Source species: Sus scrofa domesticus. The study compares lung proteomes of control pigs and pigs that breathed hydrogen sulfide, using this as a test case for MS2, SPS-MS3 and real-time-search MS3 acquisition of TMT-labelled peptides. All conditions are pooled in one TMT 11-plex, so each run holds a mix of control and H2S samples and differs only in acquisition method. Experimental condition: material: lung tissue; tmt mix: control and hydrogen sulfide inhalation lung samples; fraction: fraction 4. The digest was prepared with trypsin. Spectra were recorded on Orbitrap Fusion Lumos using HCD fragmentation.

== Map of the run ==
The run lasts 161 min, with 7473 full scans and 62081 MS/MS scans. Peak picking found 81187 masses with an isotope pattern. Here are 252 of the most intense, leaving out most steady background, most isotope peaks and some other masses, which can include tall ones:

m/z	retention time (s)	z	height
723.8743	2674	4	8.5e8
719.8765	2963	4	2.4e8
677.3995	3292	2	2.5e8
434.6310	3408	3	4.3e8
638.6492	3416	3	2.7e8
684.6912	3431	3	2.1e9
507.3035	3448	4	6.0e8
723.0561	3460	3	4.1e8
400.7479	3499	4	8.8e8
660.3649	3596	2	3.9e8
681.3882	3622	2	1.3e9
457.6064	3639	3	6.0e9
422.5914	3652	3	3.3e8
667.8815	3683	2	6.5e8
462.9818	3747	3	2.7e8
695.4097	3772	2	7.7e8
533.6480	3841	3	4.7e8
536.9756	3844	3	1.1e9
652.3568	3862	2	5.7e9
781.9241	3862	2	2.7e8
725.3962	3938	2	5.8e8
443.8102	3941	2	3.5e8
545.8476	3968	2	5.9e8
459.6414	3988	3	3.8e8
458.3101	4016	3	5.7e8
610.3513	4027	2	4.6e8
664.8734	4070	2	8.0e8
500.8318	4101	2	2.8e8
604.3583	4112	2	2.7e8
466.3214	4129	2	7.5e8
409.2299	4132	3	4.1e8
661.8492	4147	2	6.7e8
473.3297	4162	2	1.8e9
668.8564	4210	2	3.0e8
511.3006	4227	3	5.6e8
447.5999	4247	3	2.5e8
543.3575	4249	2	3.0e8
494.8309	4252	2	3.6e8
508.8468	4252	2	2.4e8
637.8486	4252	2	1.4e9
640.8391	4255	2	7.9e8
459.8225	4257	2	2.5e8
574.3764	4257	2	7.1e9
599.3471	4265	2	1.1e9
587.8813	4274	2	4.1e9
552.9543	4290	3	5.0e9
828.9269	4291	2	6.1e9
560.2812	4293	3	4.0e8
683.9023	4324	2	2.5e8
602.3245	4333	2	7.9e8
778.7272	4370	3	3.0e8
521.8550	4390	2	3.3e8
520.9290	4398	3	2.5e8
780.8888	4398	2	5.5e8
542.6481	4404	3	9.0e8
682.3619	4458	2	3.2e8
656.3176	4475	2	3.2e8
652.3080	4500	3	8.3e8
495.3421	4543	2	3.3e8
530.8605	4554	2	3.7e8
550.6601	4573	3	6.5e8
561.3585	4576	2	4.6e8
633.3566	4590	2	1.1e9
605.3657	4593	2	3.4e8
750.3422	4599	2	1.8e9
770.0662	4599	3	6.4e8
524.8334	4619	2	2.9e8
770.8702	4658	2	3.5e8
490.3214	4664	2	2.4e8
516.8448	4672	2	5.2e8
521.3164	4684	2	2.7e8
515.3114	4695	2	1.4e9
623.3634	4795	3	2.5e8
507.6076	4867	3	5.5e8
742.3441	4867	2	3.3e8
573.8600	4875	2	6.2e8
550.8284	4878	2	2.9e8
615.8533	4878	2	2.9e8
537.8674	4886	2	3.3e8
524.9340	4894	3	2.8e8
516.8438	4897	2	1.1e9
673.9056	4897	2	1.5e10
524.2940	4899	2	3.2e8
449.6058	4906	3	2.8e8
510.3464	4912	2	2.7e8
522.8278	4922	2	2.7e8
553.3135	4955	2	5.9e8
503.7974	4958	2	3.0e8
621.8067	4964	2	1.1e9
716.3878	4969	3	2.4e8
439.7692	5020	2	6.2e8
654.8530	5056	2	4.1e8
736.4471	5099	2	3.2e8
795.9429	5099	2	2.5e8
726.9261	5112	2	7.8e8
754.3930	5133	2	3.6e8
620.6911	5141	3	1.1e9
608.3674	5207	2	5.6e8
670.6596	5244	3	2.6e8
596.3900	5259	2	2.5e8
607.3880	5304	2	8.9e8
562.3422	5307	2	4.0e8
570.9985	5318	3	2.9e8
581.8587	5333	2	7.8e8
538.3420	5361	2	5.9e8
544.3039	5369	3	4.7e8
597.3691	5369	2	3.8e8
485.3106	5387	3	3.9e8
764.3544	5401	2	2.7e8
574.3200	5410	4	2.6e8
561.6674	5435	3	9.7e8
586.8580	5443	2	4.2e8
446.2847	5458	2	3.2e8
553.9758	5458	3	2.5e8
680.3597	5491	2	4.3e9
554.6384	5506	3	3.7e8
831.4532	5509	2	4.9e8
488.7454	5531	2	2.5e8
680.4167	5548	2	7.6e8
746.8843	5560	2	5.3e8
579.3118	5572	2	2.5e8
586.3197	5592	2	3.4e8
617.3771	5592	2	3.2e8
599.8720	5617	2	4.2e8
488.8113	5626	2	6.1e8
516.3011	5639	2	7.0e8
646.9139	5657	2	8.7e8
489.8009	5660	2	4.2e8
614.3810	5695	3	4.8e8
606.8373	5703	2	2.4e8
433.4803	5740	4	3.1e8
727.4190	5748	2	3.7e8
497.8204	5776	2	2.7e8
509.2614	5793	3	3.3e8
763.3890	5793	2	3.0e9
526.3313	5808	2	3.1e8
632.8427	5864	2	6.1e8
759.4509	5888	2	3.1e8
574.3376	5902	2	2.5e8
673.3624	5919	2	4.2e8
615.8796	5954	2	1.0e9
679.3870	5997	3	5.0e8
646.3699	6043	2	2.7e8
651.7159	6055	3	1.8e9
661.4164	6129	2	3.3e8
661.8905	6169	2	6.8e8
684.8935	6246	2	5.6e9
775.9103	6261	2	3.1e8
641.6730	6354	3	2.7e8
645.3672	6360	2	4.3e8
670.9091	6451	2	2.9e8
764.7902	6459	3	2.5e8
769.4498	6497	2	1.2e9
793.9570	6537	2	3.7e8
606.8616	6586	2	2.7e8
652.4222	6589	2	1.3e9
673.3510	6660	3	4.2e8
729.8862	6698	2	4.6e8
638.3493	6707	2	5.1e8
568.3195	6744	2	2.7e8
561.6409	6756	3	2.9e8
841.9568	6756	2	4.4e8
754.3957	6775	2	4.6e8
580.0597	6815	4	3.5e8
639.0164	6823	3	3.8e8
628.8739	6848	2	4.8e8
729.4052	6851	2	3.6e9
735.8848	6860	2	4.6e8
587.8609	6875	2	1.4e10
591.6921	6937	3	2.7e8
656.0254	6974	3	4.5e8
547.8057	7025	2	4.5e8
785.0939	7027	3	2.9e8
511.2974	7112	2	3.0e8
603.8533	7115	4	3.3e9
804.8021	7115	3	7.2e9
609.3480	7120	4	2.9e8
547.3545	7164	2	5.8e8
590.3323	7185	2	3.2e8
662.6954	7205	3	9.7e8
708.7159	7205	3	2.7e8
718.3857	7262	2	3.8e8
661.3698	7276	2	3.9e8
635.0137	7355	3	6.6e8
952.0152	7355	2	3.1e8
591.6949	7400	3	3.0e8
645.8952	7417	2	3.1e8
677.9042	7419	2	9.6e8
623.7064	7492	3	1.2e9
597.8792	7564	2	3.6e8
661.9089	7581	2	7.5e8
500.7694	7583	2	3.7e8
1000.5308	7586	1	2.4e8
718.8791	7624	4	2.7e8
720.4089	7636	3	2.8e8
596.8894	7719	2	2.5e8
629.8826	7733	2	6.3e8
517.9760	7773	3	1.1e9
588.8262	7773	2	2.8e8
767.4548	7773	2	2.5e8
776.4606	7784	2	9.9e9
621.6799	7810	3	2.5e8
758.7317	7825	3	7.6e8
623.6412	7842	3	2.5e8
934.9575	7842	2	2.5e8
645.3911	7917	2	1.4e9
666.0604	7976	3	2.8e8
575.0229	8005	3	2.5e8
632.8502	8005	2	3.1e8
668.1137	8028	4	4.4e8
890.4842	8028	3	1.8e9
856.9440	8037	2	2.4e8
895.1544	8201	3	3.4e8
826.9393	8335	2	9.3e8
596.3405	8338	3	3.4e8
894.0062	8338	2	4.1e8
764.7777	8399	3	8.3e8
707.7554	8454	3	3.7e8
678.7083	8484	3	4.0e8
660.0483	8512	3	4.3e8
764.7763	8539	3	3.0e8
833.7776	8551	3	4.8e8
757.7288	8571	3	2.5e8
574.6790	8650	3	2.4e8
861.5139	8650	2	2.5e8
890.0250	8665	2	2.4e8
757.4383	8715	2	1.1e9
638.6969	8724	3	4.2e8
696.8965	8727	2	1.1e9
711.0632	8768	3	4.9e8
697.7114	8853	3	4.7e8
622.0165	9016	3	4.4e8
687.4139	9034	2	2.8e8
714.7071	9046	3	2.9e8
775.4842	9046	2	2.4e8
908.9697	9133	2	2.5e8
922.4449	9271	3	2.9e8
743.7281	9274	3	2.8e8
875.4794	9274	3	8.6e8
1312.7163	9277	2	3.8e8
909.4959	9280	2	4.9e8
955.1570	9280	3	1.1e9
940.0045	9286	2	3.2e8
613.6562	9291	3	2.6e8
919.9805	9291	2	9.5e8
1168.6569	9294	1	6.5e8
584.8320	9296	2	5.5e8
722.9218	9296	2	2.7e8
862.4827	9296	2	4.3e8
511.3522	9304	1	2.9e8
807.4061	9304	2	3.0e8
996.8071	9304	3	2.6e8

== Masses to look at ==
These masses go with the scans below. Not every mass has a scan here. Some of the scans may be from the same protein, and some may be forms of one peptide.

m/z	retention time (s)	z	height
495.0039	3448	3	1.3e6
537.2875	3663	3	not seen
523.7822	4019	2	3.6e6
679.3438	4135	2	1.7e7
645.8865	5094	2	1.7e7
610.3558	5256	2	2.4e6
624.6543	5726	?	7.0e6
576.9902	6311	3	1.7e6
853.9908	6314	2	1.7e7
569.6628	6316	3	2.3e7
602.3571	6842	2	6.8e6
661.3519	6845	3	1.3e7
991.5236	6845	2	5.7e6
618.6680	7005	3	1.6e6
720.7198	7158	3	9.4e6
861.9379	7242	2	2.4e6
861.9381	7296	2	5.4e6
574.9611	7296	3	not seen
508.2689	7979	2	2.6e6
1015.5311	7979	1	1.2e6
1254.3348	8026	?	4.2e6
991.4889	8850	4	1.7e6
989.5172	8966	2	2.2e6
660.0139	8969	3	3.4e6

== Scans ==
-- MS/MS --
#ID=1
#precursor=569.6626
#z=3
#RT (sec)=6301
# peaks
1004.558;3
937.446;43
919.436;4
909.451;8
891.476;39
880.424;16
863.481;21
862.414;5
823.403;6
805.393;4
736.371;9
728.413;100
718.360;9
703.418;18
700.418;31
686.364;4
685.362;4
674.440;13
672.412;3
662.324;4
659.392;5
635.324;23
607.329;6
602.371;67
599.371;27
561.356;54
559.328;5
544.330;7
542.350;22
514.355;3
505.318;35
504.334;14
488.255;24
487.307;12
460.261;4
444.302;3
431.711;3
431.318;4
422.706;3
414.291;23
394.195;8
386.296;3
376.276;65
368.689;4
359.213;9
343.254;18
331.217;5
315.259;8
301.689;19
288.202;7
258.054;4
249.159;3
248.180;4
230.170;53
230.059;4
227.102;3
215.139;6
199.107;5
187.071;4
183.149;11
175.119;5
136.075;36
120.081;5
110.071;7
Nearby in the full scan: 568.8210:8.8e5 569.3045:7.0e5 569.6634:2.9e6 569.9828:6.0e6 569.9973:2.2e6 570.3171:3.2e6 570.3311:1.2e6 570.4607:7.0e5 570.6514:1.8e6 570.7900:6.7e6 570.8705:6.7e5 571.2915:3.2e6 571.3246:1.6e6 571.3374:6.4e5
Candidate: [+229.1629]-LAQGEYITPEK[+229.1629]
Probability correct: 99%
Assigned peaks:
136.075,immonium Y
187.071,int GE
199.107,int TP
215.139,int IT
227.102,int PE
230.170,tag ion
301.689,y3^2+
315.259,a1
343.254,b1
376.276,y1
386.296,a2
414.291,b2
487.307,y2-H2O
505.318,y2
514.355,a3
542.350,b3
599.371,b4
602.371,y3
700.418,a5
703.418,y4
728.413,b5
863.481,a6
891.476,b6
1004.558,b7

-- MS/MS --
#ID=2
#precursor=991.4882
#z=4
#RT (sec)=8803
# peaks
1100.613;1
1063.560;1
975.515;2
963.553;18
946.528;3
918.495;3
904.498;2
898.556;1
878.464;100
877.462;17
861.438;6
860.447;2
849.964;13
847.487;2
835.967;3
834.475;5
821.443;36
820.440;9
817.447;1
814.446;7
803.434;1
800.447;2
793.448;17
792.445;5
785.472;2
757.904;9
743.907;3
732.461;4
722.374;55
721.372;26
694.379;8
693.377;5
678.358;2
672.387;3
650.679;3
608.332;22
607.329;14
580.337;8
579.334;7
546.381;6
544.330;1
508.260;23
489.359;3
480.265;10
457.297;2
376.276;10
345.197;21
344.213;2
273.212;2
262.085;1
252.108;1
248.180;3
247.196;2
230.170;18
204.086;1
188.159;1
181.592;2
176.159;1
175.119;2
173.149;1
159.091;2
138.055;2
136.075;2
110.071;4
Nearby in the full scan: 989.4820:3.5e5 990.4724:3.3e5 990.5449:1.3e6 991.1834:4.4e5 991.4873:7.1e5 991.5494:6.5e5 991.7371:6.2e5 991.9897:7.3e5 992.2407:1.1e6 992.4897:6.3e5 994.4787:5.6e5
Candidate: [+229.1629]-NLSQILSDREEIAHNM[+15.9949]QC[+57.0215]TLDDATDDWGIK[+229.1629]
Probability correct: 99%
Assigned peaks:
110.071,immonium H
159.091,immonium W
230.170,tag ion
344.213,b1
376.276,y1
457.297,b2
489.359,y2
544.330,b3
546.381,y3
650.679,b15^3+
672.387,b4
693.377,b10^2+
732.461,y4
757.904,b11^2+
785.472,b5
814.446,b12^2+
847.487,y5
849.964,b13^2+
898.556,b6
918.495,b14^2+
975.515,b15^2+
1063.560,y7
1100.613,b8

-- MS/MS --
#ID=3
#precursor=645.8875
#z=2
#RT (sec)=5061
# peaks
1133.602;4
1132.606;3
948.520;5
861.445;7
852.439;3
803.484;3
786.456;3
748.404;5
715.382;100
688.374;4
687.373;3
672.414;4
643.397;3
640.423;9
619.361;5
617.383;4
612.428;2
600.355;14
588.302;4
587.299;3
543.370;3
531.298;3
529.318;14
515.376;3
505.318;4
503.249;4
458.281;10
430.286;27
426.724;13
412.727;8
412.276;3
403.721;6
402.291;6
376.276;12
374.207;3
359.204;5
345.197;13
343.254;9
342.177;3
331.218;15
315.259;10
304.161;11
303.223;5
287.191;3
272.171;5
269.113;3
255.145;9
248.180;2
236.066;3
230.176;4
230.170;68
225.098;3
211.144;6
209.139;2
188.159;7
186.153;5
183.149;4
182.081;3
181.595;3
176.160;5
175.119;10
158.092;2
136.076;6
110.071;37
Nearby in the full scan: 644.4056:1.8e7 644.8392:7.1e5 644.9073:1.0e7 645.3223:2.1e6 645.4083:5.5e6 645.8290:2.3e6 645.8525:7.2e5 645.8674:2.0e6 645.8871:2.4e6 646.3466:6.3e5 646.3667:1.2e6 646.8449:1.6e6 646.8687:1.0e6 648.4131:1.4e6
Candidate: [+229.1629]-ISIENEK[+229.1629]
Probability correct: 50%
Also possible: [+229.1629]-LSLENEK[+229.1629] (50%)
Leucine and isoleucine cannot be told apart here.
Assigned peaks (best match):
230.170,tag ion
315.259,a1
343.254,b1
376.276,y1
402.291,a2
412.276,b2-H2O
430.286,b2
505.318,y2
515.376,a3
543.370,b3
619.361,y3
672.414,b4
748.404,y4
786.456,b5
948.520,y6
Probable second peptide in the scan: [+229.1629]-TVPLYESPR, 2+, precursor 645.87. Ions: y1 175.119, y2 272.171, y3 359.204, b4 640.423, b5 803.484, y7 861.445

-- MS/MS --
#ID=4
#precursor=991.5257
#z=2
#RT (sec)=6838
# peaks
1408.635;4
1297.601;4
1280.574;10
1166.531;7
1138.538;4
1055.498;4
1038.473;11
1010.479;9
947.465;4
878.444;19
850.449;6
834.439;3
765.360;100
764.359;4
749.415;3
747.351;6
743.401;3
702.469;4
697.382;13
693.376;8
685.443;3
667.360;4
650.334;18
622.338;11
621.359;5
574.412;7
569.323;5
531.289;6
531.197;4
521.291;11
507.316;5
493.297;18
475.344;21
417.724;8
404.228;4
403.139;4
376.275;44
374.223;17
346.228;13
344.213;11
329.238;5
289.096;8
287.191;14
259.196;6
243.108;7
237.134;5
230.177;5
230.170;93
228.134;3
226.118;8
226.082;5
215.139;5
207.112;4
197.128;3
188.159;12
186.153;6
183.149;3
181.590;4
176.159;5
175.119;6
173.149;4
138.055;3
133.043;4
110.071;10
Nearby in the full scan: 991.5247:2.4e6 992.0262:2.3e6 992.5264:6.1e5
Candidate: [+229.1629]-GSFEDLC[+57.0215]QNQVVK[+229.1629]
Probability correct: 99%
Assigned peaks:
133.043,immonium C(cam)
228.134,int QV
230.170,tag ion
243.108,int QN
259.196,a1
287.191,b1
289.096,int C[+57.0215]Q
346.228,a2
374.223,b2
376.275,y1
403.139,int C[+57.0215]QN
475.344,y2
493.297,a3
521.291,b3
531.197,int C[+57.0215]QNQ
574.412,y3
622.338,a4
650.334,b4
685.443,y4-NH3
702.469,y4
747.351,b5-H2O
765.360,b5
850.449,a6
878.444,b6
1010.479,a7
1038.473,b7
1138.538,a8
1166.531,b8
1280.574,b9
1408.635,b10

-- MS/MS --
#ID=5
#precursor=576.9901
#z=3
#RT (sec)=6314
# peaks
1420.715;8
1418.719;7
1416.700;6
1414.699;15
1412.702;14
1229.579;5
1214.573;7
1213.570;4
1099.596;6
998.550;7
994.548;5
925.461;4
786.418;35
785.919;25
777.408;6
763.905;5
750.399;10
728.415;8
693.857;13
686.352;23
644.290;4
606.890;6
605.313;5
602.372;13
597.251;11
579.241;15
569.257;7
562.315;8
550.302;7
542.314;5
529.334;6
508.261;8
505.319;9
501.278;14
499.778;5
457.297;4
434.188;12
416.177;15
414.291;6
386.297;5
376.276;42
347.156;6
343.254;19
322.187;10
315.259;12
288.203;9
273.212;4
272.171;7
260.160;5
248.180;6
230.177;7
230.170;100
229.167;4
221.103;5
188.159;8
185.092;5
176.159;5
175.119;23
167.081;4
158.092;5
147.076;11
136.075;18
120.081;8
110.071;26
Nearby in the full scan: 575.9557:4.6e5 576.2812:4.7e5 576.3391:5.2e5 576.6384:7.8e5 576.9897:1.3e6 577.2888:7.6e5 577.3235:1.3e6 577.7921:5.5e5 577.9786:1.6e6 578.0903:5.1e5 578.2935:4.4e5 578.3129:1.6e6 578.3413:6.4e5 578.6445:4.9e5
Against scan 1, the neutral mass is about 21.98 Da heavier. The peaks in common include that scan's b1, b2, y1, y2 and y3. Shifted by that mass: scan 1's b5 to 750.399.
Candidate: [+229.1629]-LAQGEYITPEK[+229.1629] with a sodium ion in place of a proton (+21.982 Da); the site is not settled
Probability correct: 90%
Assigned peaks:
136.075,immonium Y
230.170,tag ion
315.259,a1
343.254,b1
376.276,y1
386.297,a2
414.291,b2
505.319,y2
602.372,y3
693.857,y10^2+
750.399,b5

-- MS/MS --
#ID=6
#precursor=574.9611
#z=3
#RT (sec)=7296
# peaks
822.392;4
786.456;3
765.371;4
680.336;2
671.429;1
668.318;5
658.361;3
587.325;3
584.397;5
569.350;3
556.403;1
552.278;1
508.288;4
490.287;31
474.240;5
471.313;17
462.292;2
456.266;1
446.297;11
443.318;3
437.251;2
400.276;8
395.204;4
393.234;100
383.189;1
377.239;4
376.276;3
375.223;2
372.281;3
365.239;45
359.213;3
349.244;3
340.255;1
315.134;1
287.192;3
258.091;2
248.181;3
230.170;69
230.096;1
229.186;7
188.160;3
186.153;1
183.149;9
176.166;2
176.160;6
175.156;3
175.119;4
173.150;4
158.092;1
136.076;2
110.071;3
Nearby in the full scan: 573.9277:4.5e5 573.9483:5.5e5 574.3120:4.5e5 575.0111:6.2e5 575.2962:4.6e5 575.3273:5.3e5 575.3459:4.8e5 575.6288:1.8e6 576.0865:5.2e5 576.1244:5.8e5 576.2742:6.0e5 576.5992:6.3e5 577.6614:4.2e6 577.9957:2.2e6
Candidate: [+229.1629]-GLALSDN[+0.9840]GPC[+57.0215]LGYR
Probability correct: 99%
Assigned peaks:
136.076,immonium Y
158.092,y1-NH3
175.119,y1
230.170,tag ion
287.192,b1
372.281,a2
383.189,y6^2+
395.204,y3
400.276,b2
443.318,a3
471.313,b3
508.288,y4
556.403,a4
584.397,b4
668.318,y5
671.429,b5
765.371,y6
786.456,b6
822.392,y7

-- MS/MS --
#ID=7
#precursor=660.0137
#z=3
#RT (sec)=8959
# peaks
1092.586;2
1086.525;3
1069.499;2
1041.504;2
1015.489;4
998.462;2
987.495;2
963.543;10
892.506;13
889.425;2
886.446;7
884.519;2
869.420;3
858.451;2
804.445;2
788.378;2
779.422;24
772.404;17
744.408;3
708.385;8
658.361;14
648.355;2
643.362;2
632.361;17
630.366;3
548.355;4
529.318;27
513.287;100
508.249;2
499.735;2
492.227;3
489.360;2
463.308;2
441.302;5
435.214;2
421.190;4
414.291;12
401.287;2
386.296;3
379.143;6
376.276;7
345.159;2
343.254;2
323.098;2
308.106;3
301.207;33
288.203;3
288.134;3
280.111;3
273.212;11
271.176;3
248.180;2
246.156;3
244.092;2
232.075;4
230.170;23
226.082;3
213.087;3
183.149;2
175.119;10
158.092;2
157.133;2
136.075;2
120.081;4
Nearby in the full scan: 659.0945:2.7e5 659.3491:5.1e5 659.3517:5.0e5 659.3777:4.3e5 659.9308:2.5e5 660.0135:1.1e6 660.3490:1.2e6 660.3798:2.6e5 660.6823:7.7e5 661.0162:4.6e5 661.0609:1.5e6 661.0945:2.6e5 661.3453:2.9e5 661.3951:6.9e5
Candidate: [+229.1629]-AIDENNEAIAC[+57.0215]FLIR
Probability correct: 99%
Assigned peaks:
120.081,immonium F
158.092,y1-NH3
175.119,y1
226.082,int EN-H2O
230.170,tag ion
232.075,int AC[+57.0215]
244.092,int EN
271.176,y2-NH3
273.212,a1
280.111,int C[+57.0215]F-CO
288.203,y2
301.207,b1
308.106,int C[+57.0215]F
345.159,int IAC[+57.0215]
379.143,int AC[+57.0215]F
386.296,a2
401.287,y3
414.291,b2
421.190,int C[+57.0215]FL
492.227,int IAC[+57.0215]F
529.318,b3
548.355,y4
630.366,a4
658.361,b4
708.385,y5
744.408,a5
772.404,b5
779.422,y6
858.451,a6
869.420,b6-NH3
886.446,b6
892.506,y7
963.543,y8
987.495,a7
998.462,b7-NH3
1015.489,b7
1069.499,b8-NH3
1086.525,b8
1092.586,y9

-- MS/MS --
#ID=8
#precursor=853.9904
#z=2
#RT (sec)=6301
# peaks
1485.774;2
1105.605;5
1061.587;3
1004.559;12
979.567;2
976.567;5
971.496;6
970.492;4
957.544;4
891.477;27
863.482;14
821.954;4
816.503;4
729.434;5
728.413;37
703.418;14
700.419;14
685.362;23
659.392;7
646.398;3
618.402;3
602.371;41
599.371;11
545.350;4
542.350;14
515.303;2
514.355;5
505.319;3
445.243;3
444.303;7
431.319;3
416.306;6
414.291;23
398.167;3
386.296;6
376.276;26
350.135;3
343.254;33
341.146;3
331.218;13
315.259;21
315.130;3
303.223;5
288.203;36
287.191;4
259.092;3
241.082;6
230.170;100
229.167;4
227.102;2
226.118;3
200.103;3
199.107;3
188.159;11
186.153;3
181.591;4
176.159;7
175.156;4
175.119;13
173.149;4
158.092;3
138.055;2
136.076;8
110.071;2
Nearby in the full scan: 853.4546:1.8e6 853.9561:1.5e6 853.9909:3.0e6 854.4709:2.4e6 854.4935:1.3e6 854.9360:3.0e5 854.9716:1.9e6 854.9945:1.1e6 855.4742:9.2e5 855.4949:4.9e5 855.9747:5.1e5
Same neutral mass as scan 1, at another charge and at about the same time. Recurring here: scan 1's b4, b5, b6, b7, y1, y2, y3 and y4.
Candidate: [+229.1629]-LAQGEYITPEK[+229.1629]
Probability correct: 99%
Assigned peaks:
136.076,immonium Y
199.107,int TP
200.103,int AQ
227.102,int PE
230.170,tag ion
315.130,int QGE
315.259,a1
343.254,b1
350.135,int GEY
376.276,y1
386.296,a2
414.291,b2
505.319,y2
514.355,a3
542.350,b3
599.371,b4
602.371,y3
700.419,a5
703.418,y4
728.413,b5
816.503,y5
863.482,a6
891.477,b6
976.567,a7
979.567,y6
1004.559,b7
1105.605,b8

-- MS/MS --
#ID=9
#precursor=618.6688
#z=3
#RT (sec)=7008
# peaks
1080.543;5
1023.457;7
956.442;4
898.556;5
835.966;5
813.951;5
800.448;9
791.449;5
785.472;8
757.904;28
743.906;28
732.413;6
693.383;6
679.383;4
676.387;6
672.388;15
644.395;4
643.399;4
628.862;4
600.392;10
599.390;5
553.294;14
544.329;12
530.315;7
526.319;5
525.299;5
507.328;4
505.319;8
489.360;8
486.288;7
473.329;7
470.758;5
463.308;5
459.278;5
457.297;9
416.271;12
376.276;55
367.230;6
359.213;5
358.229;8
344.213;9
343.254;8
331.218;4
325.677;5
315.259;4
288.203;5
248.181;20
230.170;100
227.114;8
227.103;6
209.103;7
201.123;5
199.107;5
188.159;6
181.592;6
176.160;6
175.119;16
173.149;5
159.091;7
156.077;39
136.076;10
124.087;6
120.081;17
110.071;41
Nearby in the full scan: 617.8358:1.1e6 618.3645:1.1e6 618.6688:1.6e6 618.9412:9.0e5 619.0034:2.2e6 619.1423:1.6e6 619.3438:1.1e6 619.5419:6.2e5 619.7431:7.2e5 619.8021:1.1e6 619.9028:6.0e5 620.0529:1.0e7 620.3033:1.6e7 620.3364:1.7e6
Compared with scan 2, the neutral mass is about 2108.94 Da lighter. The peaks in common include that scan's b1, b2, b3, b4, b5, b6, b10^2+ and b11^2+.
Candidate: [+229.1629]-NLSQILSDREEIAH
Probability correct: 99%
Assigned peaks:
110.071,immonium H
156.077,y1
209.103,y2-H2O
227.114,y2
230.170,tag ion
344.213,b1
457.297,b2
526.319,b3-H2O
544.329,b3
628.862,b9^2+
644.395,a4
672.388,b4
693.383,b10^2+
757.904,b11^2+
785.472,b5
898.556,b6
956.442,y8

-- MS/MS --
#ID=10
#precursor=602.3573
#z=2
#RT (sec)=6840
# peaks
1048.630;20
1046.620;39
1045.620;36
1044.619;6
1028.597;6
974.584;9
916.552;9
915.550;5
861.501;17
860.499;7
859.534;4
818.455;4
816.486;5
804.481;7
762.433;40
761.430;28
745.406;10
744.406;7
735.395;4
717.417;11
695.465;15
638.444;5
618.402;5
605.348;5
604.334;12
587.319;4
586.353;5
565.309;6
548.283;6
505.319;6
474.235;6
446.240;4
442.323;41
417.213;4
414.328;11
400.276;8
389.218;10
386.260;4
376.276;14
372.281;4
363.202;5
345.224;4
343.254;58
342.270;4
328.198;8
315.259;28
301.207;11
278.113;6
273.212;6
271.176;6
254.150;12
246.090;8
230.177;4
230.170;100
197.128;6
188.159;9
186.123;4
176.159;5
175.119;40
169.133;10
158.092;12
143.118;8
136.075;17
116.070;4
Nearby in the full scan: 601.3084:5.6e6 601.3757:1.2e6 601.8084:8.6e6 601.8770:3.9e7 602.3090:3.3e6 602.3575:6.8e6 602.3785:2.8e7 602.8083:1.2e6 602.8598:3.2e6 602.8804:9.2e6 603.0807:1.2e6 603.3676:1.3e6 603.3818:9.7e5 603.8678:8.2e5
Candidate: [+229.1629]-GVMSLVNVR
Probability correct: 90%
Assigned peaks:
158.092,y1-NH3
175.119,y1
230.170,tag ion
386.260,b2
604.334,b4
717.417,b5
816.486,b6
818.455,y7
Probable second peptide in the scan: [+229.1629]-LVPVGYGIR, 2+, precursor 601.88. Ions: y3 345.224, b2 442.323, y5 565.309, b4 638.444, b5 695.465, y7 761.430, y8 860.499, b7 915.550

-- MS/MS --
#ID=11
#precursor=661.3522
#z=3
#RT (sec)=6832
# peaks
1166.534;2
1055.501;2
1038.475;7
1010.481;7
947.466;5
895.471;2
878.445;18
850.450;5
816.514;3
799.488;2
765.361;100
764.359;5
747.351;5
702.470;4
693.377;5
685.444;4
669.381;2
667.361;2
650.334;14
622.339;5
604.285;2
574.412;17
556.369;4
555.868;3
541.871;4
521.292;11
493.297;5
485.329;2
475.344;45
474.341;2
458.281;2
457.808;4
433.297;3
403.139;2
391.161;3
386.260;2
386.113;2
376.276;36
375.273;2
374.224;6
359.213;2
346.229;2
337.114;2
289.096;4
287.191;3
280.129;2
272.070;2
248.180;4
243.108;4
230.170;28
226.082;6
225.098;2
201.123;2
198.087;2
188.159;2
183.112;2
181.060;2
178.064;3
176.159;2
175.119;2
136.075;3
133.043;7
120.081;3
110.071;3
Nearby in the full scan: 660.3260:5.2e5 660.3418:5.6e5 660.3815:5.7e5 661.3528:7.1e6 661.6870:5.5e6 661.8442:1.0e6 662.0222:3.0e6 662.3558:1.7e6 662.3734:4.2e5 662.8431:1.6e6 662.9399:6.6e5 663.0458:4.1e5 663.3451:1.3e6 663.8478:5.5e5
Same neutral mass as scan 4, in a different charge state and at about the same time. Shared peaks include scan 4's b5, b6, b7, b8, y1, y2, y3 and y4.
Candidate: [+229.1629]-GSFEDLC[+57.0215]QNQVVK[+229.1629]
Probability correct: 99%
Assigned peaks:
120.081,immonium F
133.043,immonium C(cam)
230.170,tag ion
243.108,int QN
287.191,b1
289.096,int C[+57.0215]Q
346.229,a2
374.224,b2
376.276,y1
403.139,int C[+57.0215]QN
475.344,y2
493.297,a3
521.292,b3
574.412,y3
622.339,a4
650.334,b4
685.444,y4-NH3
702.470,y4
747.351,b5-H2O
765.361,b5
799.488,y5-NH3
816.514,y5
850.450,a6
878.445,b6
1010.481,a7
1038.475,b7
1166.534,b8

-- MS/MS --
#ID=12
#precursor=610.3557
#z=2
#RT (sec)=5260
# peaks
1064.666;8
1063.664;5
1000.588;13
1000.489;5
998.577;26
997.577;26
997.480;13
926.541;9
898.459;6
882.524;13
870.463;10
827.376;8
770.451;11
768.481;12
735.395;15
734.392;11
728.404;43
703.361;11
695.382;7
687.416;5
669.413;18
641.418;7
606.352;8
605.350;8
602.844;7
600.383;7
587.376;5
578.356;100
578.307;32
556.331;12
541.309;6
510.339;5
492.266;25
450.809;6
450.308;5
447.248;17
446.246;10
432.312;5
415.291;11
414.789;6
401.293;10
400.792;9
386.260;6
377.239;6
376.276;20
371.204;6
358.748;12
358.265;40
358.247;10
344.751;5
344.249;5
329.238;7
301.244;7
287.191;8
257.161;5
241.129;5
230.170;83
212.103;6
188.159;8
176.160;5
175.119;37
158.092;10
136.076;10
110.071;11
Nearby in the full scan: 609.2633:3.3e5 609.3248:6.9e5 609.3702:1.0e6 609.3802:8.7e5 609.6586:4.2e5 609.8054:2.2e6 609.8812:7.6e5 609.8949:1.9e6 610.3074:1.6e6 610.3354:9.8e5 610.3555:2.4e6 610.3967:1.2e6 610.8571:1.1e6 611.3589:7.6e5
Candidate: [+229.1629]-GVM[+15.9949]SLVNVR
Probability correct: 99%
Assigned peaks:
158.092,y1-NH3
175.119,y1
230.170,tag ion
257.161,y2-NH3
287.191,b1
358.265,a2
371.204,y3-NH3
386.260,b2
556.331,b4-CH4SO
578.356,prec-CH4SO^2+
600.383,y5
669.413,b5-CH4SO
687.416,y6
768.481,b6-CH4SO
770.451,y7-CH4SO
882.524,b7-CH4SO

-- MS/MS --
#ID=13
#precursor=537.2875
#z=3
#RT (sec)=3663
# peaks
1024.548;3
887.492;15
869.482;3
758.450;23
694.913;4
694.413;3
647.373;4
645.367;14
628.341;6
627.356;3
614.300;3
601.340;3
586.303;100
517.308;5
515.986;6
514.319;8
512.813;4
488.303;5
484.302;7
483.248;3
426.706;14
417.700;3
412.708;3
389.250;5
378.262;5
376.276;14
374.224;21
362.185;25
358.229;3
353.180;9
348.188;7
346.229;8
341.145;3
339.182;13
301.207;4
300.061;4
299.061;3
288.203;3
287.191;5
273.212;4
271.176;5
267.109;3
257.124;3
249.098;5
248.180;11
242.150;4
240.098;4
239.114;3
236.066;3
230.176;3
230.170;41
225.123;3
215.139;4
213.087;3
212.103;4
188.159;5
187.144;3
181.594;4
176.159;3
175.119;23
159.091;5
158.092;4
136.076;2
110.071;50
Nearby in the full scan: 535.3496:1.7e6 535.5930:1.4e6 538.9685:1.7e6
Candidate: [+229.1629]-GSPDHELQQTIR
Probability correct: 99%
Assigned peaks:
110.071,immonium H
158.092,y1-NH3
175.119,y1
187.144,int TI-CO
213.087,int PD
215.139,int TI
230.170,tag ion
239.114,int HE-CO
242.150,int LQ
249.098,int HE-H2O
257.124,int QQ
267.109,int HE
271.176,y2-NH3
287.191,b1
288.203,y2
346.229,a2
353.180,b5-H2O^2+
362.185,b5^2+
374.224,b2
389.250,y3
417.700,b6-H2O^2+
426.706,b6^2+
483.248,b7^2+
517.308,y4
586.303,b4
627.356,y5-H2O
628.341,y5-NH3
645.367,y5
758.450,y6
869.482,y7-H2O
887.492,y7
1024.548,y8

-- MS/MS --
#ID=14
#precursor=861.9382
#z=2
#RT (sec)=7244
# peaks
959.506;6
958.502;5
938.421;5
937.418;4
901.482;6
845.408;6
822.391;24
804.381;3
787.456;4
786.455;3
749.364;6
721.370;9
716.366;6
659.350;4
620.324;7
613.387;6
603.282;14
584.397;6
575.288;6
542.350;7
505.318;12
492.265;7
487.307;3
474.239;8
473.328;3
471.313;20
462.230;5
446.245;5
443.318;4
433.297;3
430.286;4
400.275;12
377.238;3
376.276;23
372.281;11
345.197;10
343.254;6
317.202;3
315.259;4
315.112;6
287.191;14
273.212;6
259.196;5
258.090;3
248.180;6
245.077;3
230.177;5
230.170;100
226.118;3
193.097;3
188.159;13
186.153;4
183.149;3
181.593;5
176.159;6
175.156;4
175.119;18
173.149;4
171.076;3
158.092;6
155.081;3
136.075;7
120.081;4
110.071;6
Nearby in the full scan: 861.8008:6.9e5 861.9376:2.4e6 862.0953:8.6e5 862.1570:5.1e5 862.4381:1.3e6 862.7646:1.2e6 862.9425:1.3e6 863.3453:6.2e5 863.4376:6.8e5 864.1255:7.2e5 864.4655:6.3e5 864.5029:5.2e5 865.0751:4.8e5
Same neutral mass as scan 6, at another charge. Shared peaks include scan 6's b1, b2, b3, b4, b6, y1 and y7.
Candidate: [+229.1629]-GLALSDN[+0.9840]GPC[+57.0215]LGYR
Probability correct: 99%
Assigned peaks:
136.075,immonium Y
158.092,y1-NH3
175.119,y1
230.170,tag ion
259.196,a1
287.191,b1
315.112,int GPC[+57.0215]
372.281,a2
400.275,b2
443.318,a3
471.313,b3
584.397,b4
786.455,b6
822.391,y7
901.482,b7
937.418,y8
938.421,y8 isotope
958.502,b8
959.506,b8 isotope

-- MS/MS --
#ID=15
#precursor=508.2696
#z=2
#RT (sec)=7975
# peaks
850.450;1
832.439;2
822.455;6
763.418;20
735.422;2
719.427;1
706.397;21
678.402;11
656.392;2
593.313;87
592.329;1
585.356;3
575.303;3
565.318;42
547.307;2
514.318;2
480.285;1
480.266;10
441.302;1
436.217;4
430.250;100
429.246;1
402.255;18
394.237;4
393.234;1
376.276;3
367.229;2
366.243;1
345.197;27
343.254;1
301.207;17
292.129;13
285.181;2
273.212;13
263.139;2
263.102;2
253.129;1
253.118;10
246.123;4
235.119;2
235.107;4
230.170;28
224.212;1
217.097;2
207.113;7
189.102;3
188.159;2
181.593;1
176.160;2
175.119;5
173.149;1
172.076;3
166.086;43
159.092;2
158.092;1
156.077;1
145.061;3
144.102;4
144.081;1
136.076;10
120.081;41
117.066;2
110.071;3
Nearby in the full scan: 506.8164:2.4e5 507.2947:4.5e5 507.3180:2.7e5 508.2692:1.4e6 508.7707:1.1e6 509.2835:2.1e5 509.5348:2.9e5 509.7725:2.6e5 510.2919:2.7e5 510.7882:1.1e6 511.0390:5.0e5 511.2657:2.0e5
Candidate: [+229.1629]-AEYLGSF
Probability correct: 99%
Assigned peaks:
117.066,int GS-CO
120.081,immonium F
136.076,immonium Y
145.061,int GS
166.086,y1
230.170,tag ion
235.107,y2-H2O
253.118,y2
273.212,a1
292.129,y3-H2O
301.207,b1
402.255,a2
430.250,b2
565.318,a3
575.303,b3-H2O
593.313,b3
678.402,a4
706.397,b4
735.422,a5
763.418,b5
822.455,a6
832.439,b6-H2O
850.450,b6

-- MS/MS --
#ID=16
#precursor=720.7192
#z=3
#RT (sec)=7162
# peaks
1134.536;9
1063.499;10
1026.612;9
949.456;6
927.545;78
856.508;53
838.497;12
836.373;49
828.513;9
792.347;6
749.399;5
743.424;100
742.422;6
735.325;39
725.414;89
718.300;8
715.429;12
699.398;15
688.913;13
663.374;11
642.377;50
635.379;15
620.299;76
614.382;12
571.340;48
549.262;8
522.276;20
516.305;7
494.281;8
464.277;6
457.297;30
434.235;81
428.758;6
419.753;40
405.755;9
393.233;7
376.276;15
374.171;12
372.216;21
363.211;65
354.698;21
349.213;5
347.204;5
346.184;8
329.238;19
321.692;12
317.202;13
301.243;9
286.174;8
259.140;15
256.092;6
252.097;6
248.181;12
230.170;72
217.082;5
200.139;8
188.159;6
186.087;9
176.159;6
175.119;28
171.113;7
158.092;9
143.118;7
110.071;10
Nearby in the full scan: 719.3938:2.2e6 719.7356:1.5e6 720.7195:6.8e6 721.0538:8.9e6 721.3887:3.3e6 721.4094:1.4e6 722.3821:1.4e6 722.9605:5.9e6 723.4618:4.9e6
Candidate: [+229.1629]-VQNATLAVANITN[+0.9840]ADSATR
Probability correct: 99%
Assigned peaks:
143.118,int AV-CO
158.092,y1-NH3
171.113,int AV
175.119,y1
186.087,int NA
217.082,int TN[+0.9840]
230.170,tag ion
259.140,y2-NH3
286.174,int ATL
301.243,a1
329.238,b1
347.204,y3
434.235,y4
457.297,b2
549.262,y5
571.340,b3
614.382,a4
620.299,y6
642.377,b4
715.429,a5
718.300,y7-NH3
725.414,b5-H2O
735.325,y7
743.424,b5
828.513,a6
836.373,y8
838.497,b6-H2O
856.508,b6
927.545,b7
949.456,y9
1026.612,b8
1063.499,y10
1134.536,y11

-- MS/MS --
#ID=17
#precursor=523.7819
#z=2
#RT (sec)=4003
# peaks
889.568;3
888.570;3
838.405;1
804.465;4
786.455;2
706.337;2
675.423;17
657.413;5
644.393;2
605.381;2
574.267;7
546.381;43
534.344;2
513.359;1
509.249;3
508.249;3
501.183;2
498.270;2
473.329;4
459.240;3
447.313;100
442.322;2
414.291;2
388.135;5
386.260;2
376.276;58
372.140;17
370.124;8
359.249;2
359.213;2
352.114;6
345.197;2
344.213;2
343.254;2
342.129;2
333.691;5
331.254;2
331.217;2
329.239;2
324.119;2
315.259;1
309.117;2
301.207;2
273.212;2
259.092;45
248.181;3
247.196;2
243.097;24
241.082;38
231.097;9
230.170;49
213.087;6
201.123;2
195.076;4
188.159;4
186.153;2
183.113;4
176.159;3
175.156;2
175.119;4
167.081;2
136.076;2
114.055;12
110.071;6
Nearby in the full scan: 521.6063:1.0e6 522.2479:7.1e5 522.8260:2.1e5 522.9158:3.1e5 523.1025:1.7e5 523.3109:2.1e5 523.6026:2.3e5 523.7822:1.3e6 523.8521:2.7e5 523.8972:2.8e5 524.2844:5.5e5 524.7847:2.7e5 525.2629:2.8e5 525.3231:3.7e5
Candidate: [+42.0106]-AEEEVAK[+229.1629]
Probability correct: 99%
Assigned peaks:
114.055,b1
230.170,tag ion
231.097,int EE-CO
241.082,int EE-H2O
243.097,b2
259.092,int EE
359.249,y1-NH3
370.124,int EEE-H2O
372.140,b3
376.276,y1
388.135,int EEE
447.313,y2
501.183,b4
546.381,y3
657.413,y4-H2O
675.423,y4
786.455,y5-H2O
804.465,y5

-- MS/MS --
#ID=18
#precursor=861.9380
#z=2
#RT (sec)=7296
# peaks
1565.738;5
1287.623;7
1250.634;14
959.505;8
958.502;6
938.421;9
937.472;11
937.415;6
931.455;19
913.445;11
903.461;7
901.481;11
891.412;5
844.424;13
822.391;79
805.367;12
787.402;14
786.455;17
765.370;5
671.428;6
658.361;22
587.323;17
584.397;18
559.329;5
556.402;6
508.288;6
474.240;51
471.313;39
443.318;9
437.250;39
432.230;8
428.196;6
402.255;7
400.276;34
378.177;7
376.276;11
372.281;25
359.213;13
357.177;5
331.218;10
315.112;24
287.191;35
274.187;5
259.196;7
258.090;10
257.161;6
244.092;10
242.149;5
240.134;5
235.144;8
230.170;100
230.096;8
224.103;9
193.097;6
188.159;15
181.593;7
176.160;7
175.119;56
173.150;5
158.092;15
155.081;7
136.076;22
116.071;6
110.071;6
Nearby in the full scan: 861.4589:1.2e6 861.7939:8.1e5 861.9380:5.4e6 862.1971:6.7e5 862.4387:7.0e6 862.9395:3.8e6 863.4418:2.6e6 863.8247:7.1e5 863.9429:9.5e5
Same neutral mass as scan 6, at another charge and at about the same time. The peaks in common include scan 6's b3, b4, b5, b6, y1, y4, y6 and y7.
Candidate: [+229.1629]-GLALSDN[+0.9840]GPC[+57.0215]LGYR
Probability correct: 99%
Assigned peaks:
136.076,immonium Y
155.081,int GP
158.092,y1-NH3
175.119,y1
230.096,int PC[+57.0215]-CO
230.170,tag ion
258.090,int PC[+57.0215]
259.196,a1
287.191,b1
315.112,int GPC[+57.0215]
372.281,a2
378.177,y3-NH3
400.276,b2
428.196,int GPC[+57.0215]L
443.318,a3
471.313,b3
508.288,y4
556.402,a4
584.397,b4
671.428,b5
765.370,y6
786.455,b6
805.367,y7-NH3
822.391,y7
901.481,b7
937.415,y8
958.502,b8

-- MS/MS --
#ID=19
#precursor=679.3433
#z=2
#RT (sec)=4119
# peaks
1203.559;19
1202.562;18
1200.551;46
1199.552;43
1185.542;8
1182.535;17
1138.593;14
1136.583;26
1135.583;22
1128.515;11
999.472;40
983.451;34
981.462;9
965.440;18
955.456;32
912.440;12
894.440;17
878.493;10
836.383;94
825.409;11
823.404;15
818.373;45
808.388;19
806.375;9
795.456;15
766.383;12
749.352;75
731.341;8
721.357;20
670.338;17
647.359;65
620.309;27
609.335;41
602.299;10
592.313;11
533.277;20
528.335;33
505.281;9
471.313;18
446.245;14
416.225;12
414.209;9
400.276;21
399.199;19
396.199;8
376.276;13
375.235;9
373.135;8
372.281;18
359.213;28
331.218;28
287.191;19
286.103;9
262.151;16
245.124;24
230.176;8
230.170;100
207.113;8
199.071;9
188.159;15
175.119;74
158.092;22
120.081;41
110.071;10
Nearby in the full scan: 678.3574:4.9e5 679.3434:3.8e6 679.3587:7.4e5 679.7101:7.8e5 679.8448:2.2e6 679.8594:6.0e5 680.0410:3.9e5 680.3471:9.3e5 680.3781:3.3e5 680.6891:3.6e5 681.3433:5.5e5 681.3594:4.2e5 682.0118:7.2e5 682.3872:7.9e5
Candidate: [+229.1629]-ESSSESFISR
Probability correct: 99%
Assigned peaks:
120.081,immonium F
158.092,y1-NH3
175.119,y1
230.170,tag ion
245.124,y2-NH3
262.151,y2
331.218,a1
359.213,b1
375.235,y3
446.245,b2
505.281,a3
533.277,b3
592.313,y5-NH3
602.299,b4-H2O
609.335,y5
620.309,b4
670.338,prec-H2O^2+
721.357,y6-NH3
731.341,b5-H2O
749.352,b5
808.388,y7-NH3
818.373,b6-H2O
825.409,y7
836.383,b6
912.440,y8
955.456,a7
965.440,b7-H2O
981.462,y9-H2O
983.451,b7
999.472,y9

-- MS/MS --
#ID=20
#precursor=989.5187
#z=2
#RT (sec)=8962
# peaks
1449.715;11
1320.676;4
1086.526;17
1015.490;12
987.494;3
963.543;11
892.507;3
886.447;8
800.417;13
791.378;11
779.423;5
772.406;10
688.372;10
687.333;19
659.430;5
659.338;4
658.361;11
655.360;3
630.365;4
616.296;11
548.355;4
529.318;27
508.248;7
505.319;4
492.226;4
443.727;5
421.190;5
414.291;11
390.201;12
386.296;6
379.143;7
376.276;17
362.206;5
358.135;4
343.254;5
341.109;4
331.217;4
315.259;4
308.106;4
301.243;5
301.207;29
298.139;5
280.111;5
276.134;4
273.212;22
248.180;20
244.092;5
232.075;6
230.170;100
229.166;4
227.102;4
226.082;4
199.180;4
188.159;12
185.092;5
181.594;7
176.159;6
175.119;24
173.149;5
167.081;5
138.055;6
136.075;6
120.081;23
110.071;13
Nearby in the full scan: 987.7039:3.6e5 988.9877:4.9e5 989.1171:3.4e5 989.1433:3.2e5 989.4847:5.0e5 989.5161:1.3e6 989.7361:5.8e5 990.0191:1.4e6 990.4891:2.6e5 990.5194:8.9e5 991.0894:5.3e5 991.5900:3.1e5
The same neutral mass as scan 7, at another charge and at about the same time. Shared peaks include scan 7's b6, b7, b8, y1, y4, y6, y7 and y8.
Candidate: [+229.1629]-AIDENNEAIAC[+57.0215]FLIR
Probability correct: 99%
Assigned peaks:
120.081,immonium F
175.119,y1
230.170,tag ion
273.212,a1
301.207,b1
358.135,int ENN
379.143,int AC[+57.0215]F
386.296,a2
414.291,b2
421.190,int C[+57.0215]FL
492.226,int IAC[+57.0215]F
529.318,b3
548.355,y4
630.365,a4
658.361,b4
772.406,b5
779.423,y6
886.447,b6
892.507,y7
963.543,y8
987.494,a7
1015.490,b7
1086.526,b8
1320.676,y11
1449.715,y12

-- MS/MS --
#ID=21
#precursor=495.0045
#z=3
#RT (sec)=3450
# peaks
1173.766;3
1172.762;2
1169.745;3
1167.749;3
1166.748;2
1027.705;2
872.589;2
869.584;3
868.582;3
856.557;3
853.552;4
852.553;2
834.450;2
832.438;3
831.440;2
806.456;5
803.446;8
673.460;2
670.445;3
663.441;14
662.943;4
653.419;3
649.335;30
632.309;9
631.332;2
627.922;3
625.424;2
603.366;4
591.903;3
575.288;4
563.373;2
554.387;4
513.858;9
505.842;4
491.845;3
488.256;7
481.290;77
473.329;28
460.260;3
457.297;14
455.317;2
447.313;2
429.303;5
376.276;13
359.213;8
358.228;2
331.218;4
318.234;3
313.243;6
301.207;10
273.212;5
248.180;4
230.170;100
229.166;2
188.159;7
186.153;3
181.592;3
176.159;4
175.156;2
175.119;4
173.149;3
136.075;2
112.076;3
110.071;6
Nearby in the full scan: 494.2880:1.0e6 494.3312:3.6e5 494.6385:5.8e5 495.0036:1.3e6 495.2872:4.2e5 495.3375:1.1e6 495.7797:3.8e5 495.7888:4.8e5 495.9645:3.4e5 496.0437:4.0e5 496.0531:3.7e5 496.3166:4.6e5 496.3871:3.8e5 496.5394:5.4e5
Candidate: [+229.1629]-GGLPVK[+229.1629]PK[+229.1629]
Probability correct: 65%
Also possible: [+229.1629]-GGLPVPK[+229.1629]K[+229.1629] (10%)
The order of two neighbouring residues is in doubt.
Assigned peaks (best match):
230.170,tag ion
376.276,y1
429.303,a3
455.317,y2-H2O
457.297,b3
473.329,y2
505.842,b6^2+
513.858,y5^2+
625.424,a5
653.419,b5

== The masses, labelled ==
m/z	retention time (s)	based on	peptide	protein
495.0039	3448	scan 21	[+229.1629]-GGLPVK[+229.1629]PK[+229.1629] (uncertain)	-
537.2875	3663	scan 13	[+229.1629]-GSPDHELQQTIR	Membrane-associated guanylate kinase, WW and PDZ domain-containing protein 1 (A0A8D1B0S2)
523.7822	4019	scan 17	[+42.0106]-AEEEVAK[+229.1629]	Rabankyrin-5 (A0A480XWR3)
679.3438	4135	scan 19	[+229.1629]-ESSSESFISR	Rabankyrin-5 (A0A480XWR3)
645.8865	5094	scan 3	[+229.1629]-ISIENEK[+229.1629] (I or L uncertain)	TWF1
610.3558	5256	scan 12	[+229.1629]-GVM[+15.9949]SLVNVR	Rabankyrin-5 (A0A480XWR3)
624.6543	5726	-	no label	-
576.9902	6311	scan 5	[+229.1629]-LAQGEYITPEK[+229.1629] with a sodium ion in place of a proton (+21.982 Da); the site is not settled	ACSL5
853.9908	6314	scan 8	[+229.1629]-LAQGEYITPEK[+229.1629]	ACSL5
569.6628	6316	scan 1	[+229.1629]-LAQGEYITPEK[+229.1629]	ACSL5
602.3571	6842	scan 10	[+229.1629]-GVMSLVNVR	Rabankyrin-5 (A0A480XWR3)
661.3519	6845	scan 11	[+229.1629]-GSFEDLC[+57.0215]QNQVVK[+229.1629]	ACSL5
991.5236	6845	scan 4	[+229.1629]-GSFEDLC[+57.0215]QNQVVK[+229.1629]	ACSL5
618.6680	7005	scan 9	[+229.1629]-NLSQILSDREEIAH	STOM
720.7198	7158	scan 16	[+229.1629]-VQNATLAVANITN[+0.9840]ADSATR	STOM
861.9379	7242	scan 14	[+229.1629]-GLALSDN[+0.9840]GPC[+57.0215]LGYR	ACSL5
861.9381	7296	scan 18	[+229.1629]-GLALSDN[+0.9840]GPC[+57.0215]LGYR	ACSL5
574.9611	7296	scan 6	[+229.1629]-GLALSDN[+0.9840]GPC[+57.0215]LGYR	ACSL5
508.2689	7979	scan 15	[+229.1629]-AEYLGSF	ACSL5
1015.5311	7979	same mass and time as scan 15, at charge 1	[+229.1629]-AEYLGSF	ACSL5
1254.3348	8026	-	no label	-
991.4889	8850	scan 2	[+229.1629]-NLSQILSDREEIAHNM[+15.9949]QC[+57.0215]TLDDATDDWGIK[+229.1629]	STOM
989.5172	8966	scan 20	[+229.1629]-AIDENNEAIAC[+57.0215]FLIR	Rabankyrin-5 (A0A480XWR3)
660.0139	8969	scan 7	[+229.1629]-AIDENNEAIAC[+57.0215]FLIR	Rabankyrin-5 (A0A480XWR3)

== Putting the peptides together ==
- Scans 1, 4, 5, 6, 8, 11, 14, 15 and 18: 4 peptides of Long-chain-fatty-acid--CoA ligase (ACSL5, A0A8D1ET86). These scans cover residues 127-140, 158-164, 590-600 and 647-659 of its 726 residues.
- Scans 2, 9 and 16: 3 peptides of Stomatin (STOM, A0A4X1UP22). These scans cover residues 246-264 and 279-308 of its 404 residues.
- Scans 7, 10, 12, 17, 19 and 20: 4 peptides of Rabankyrin-5 (A0A480XWR3). These scans cover residues 2-8, 44-53, 157-165 and 783-797 of its 1220 residues.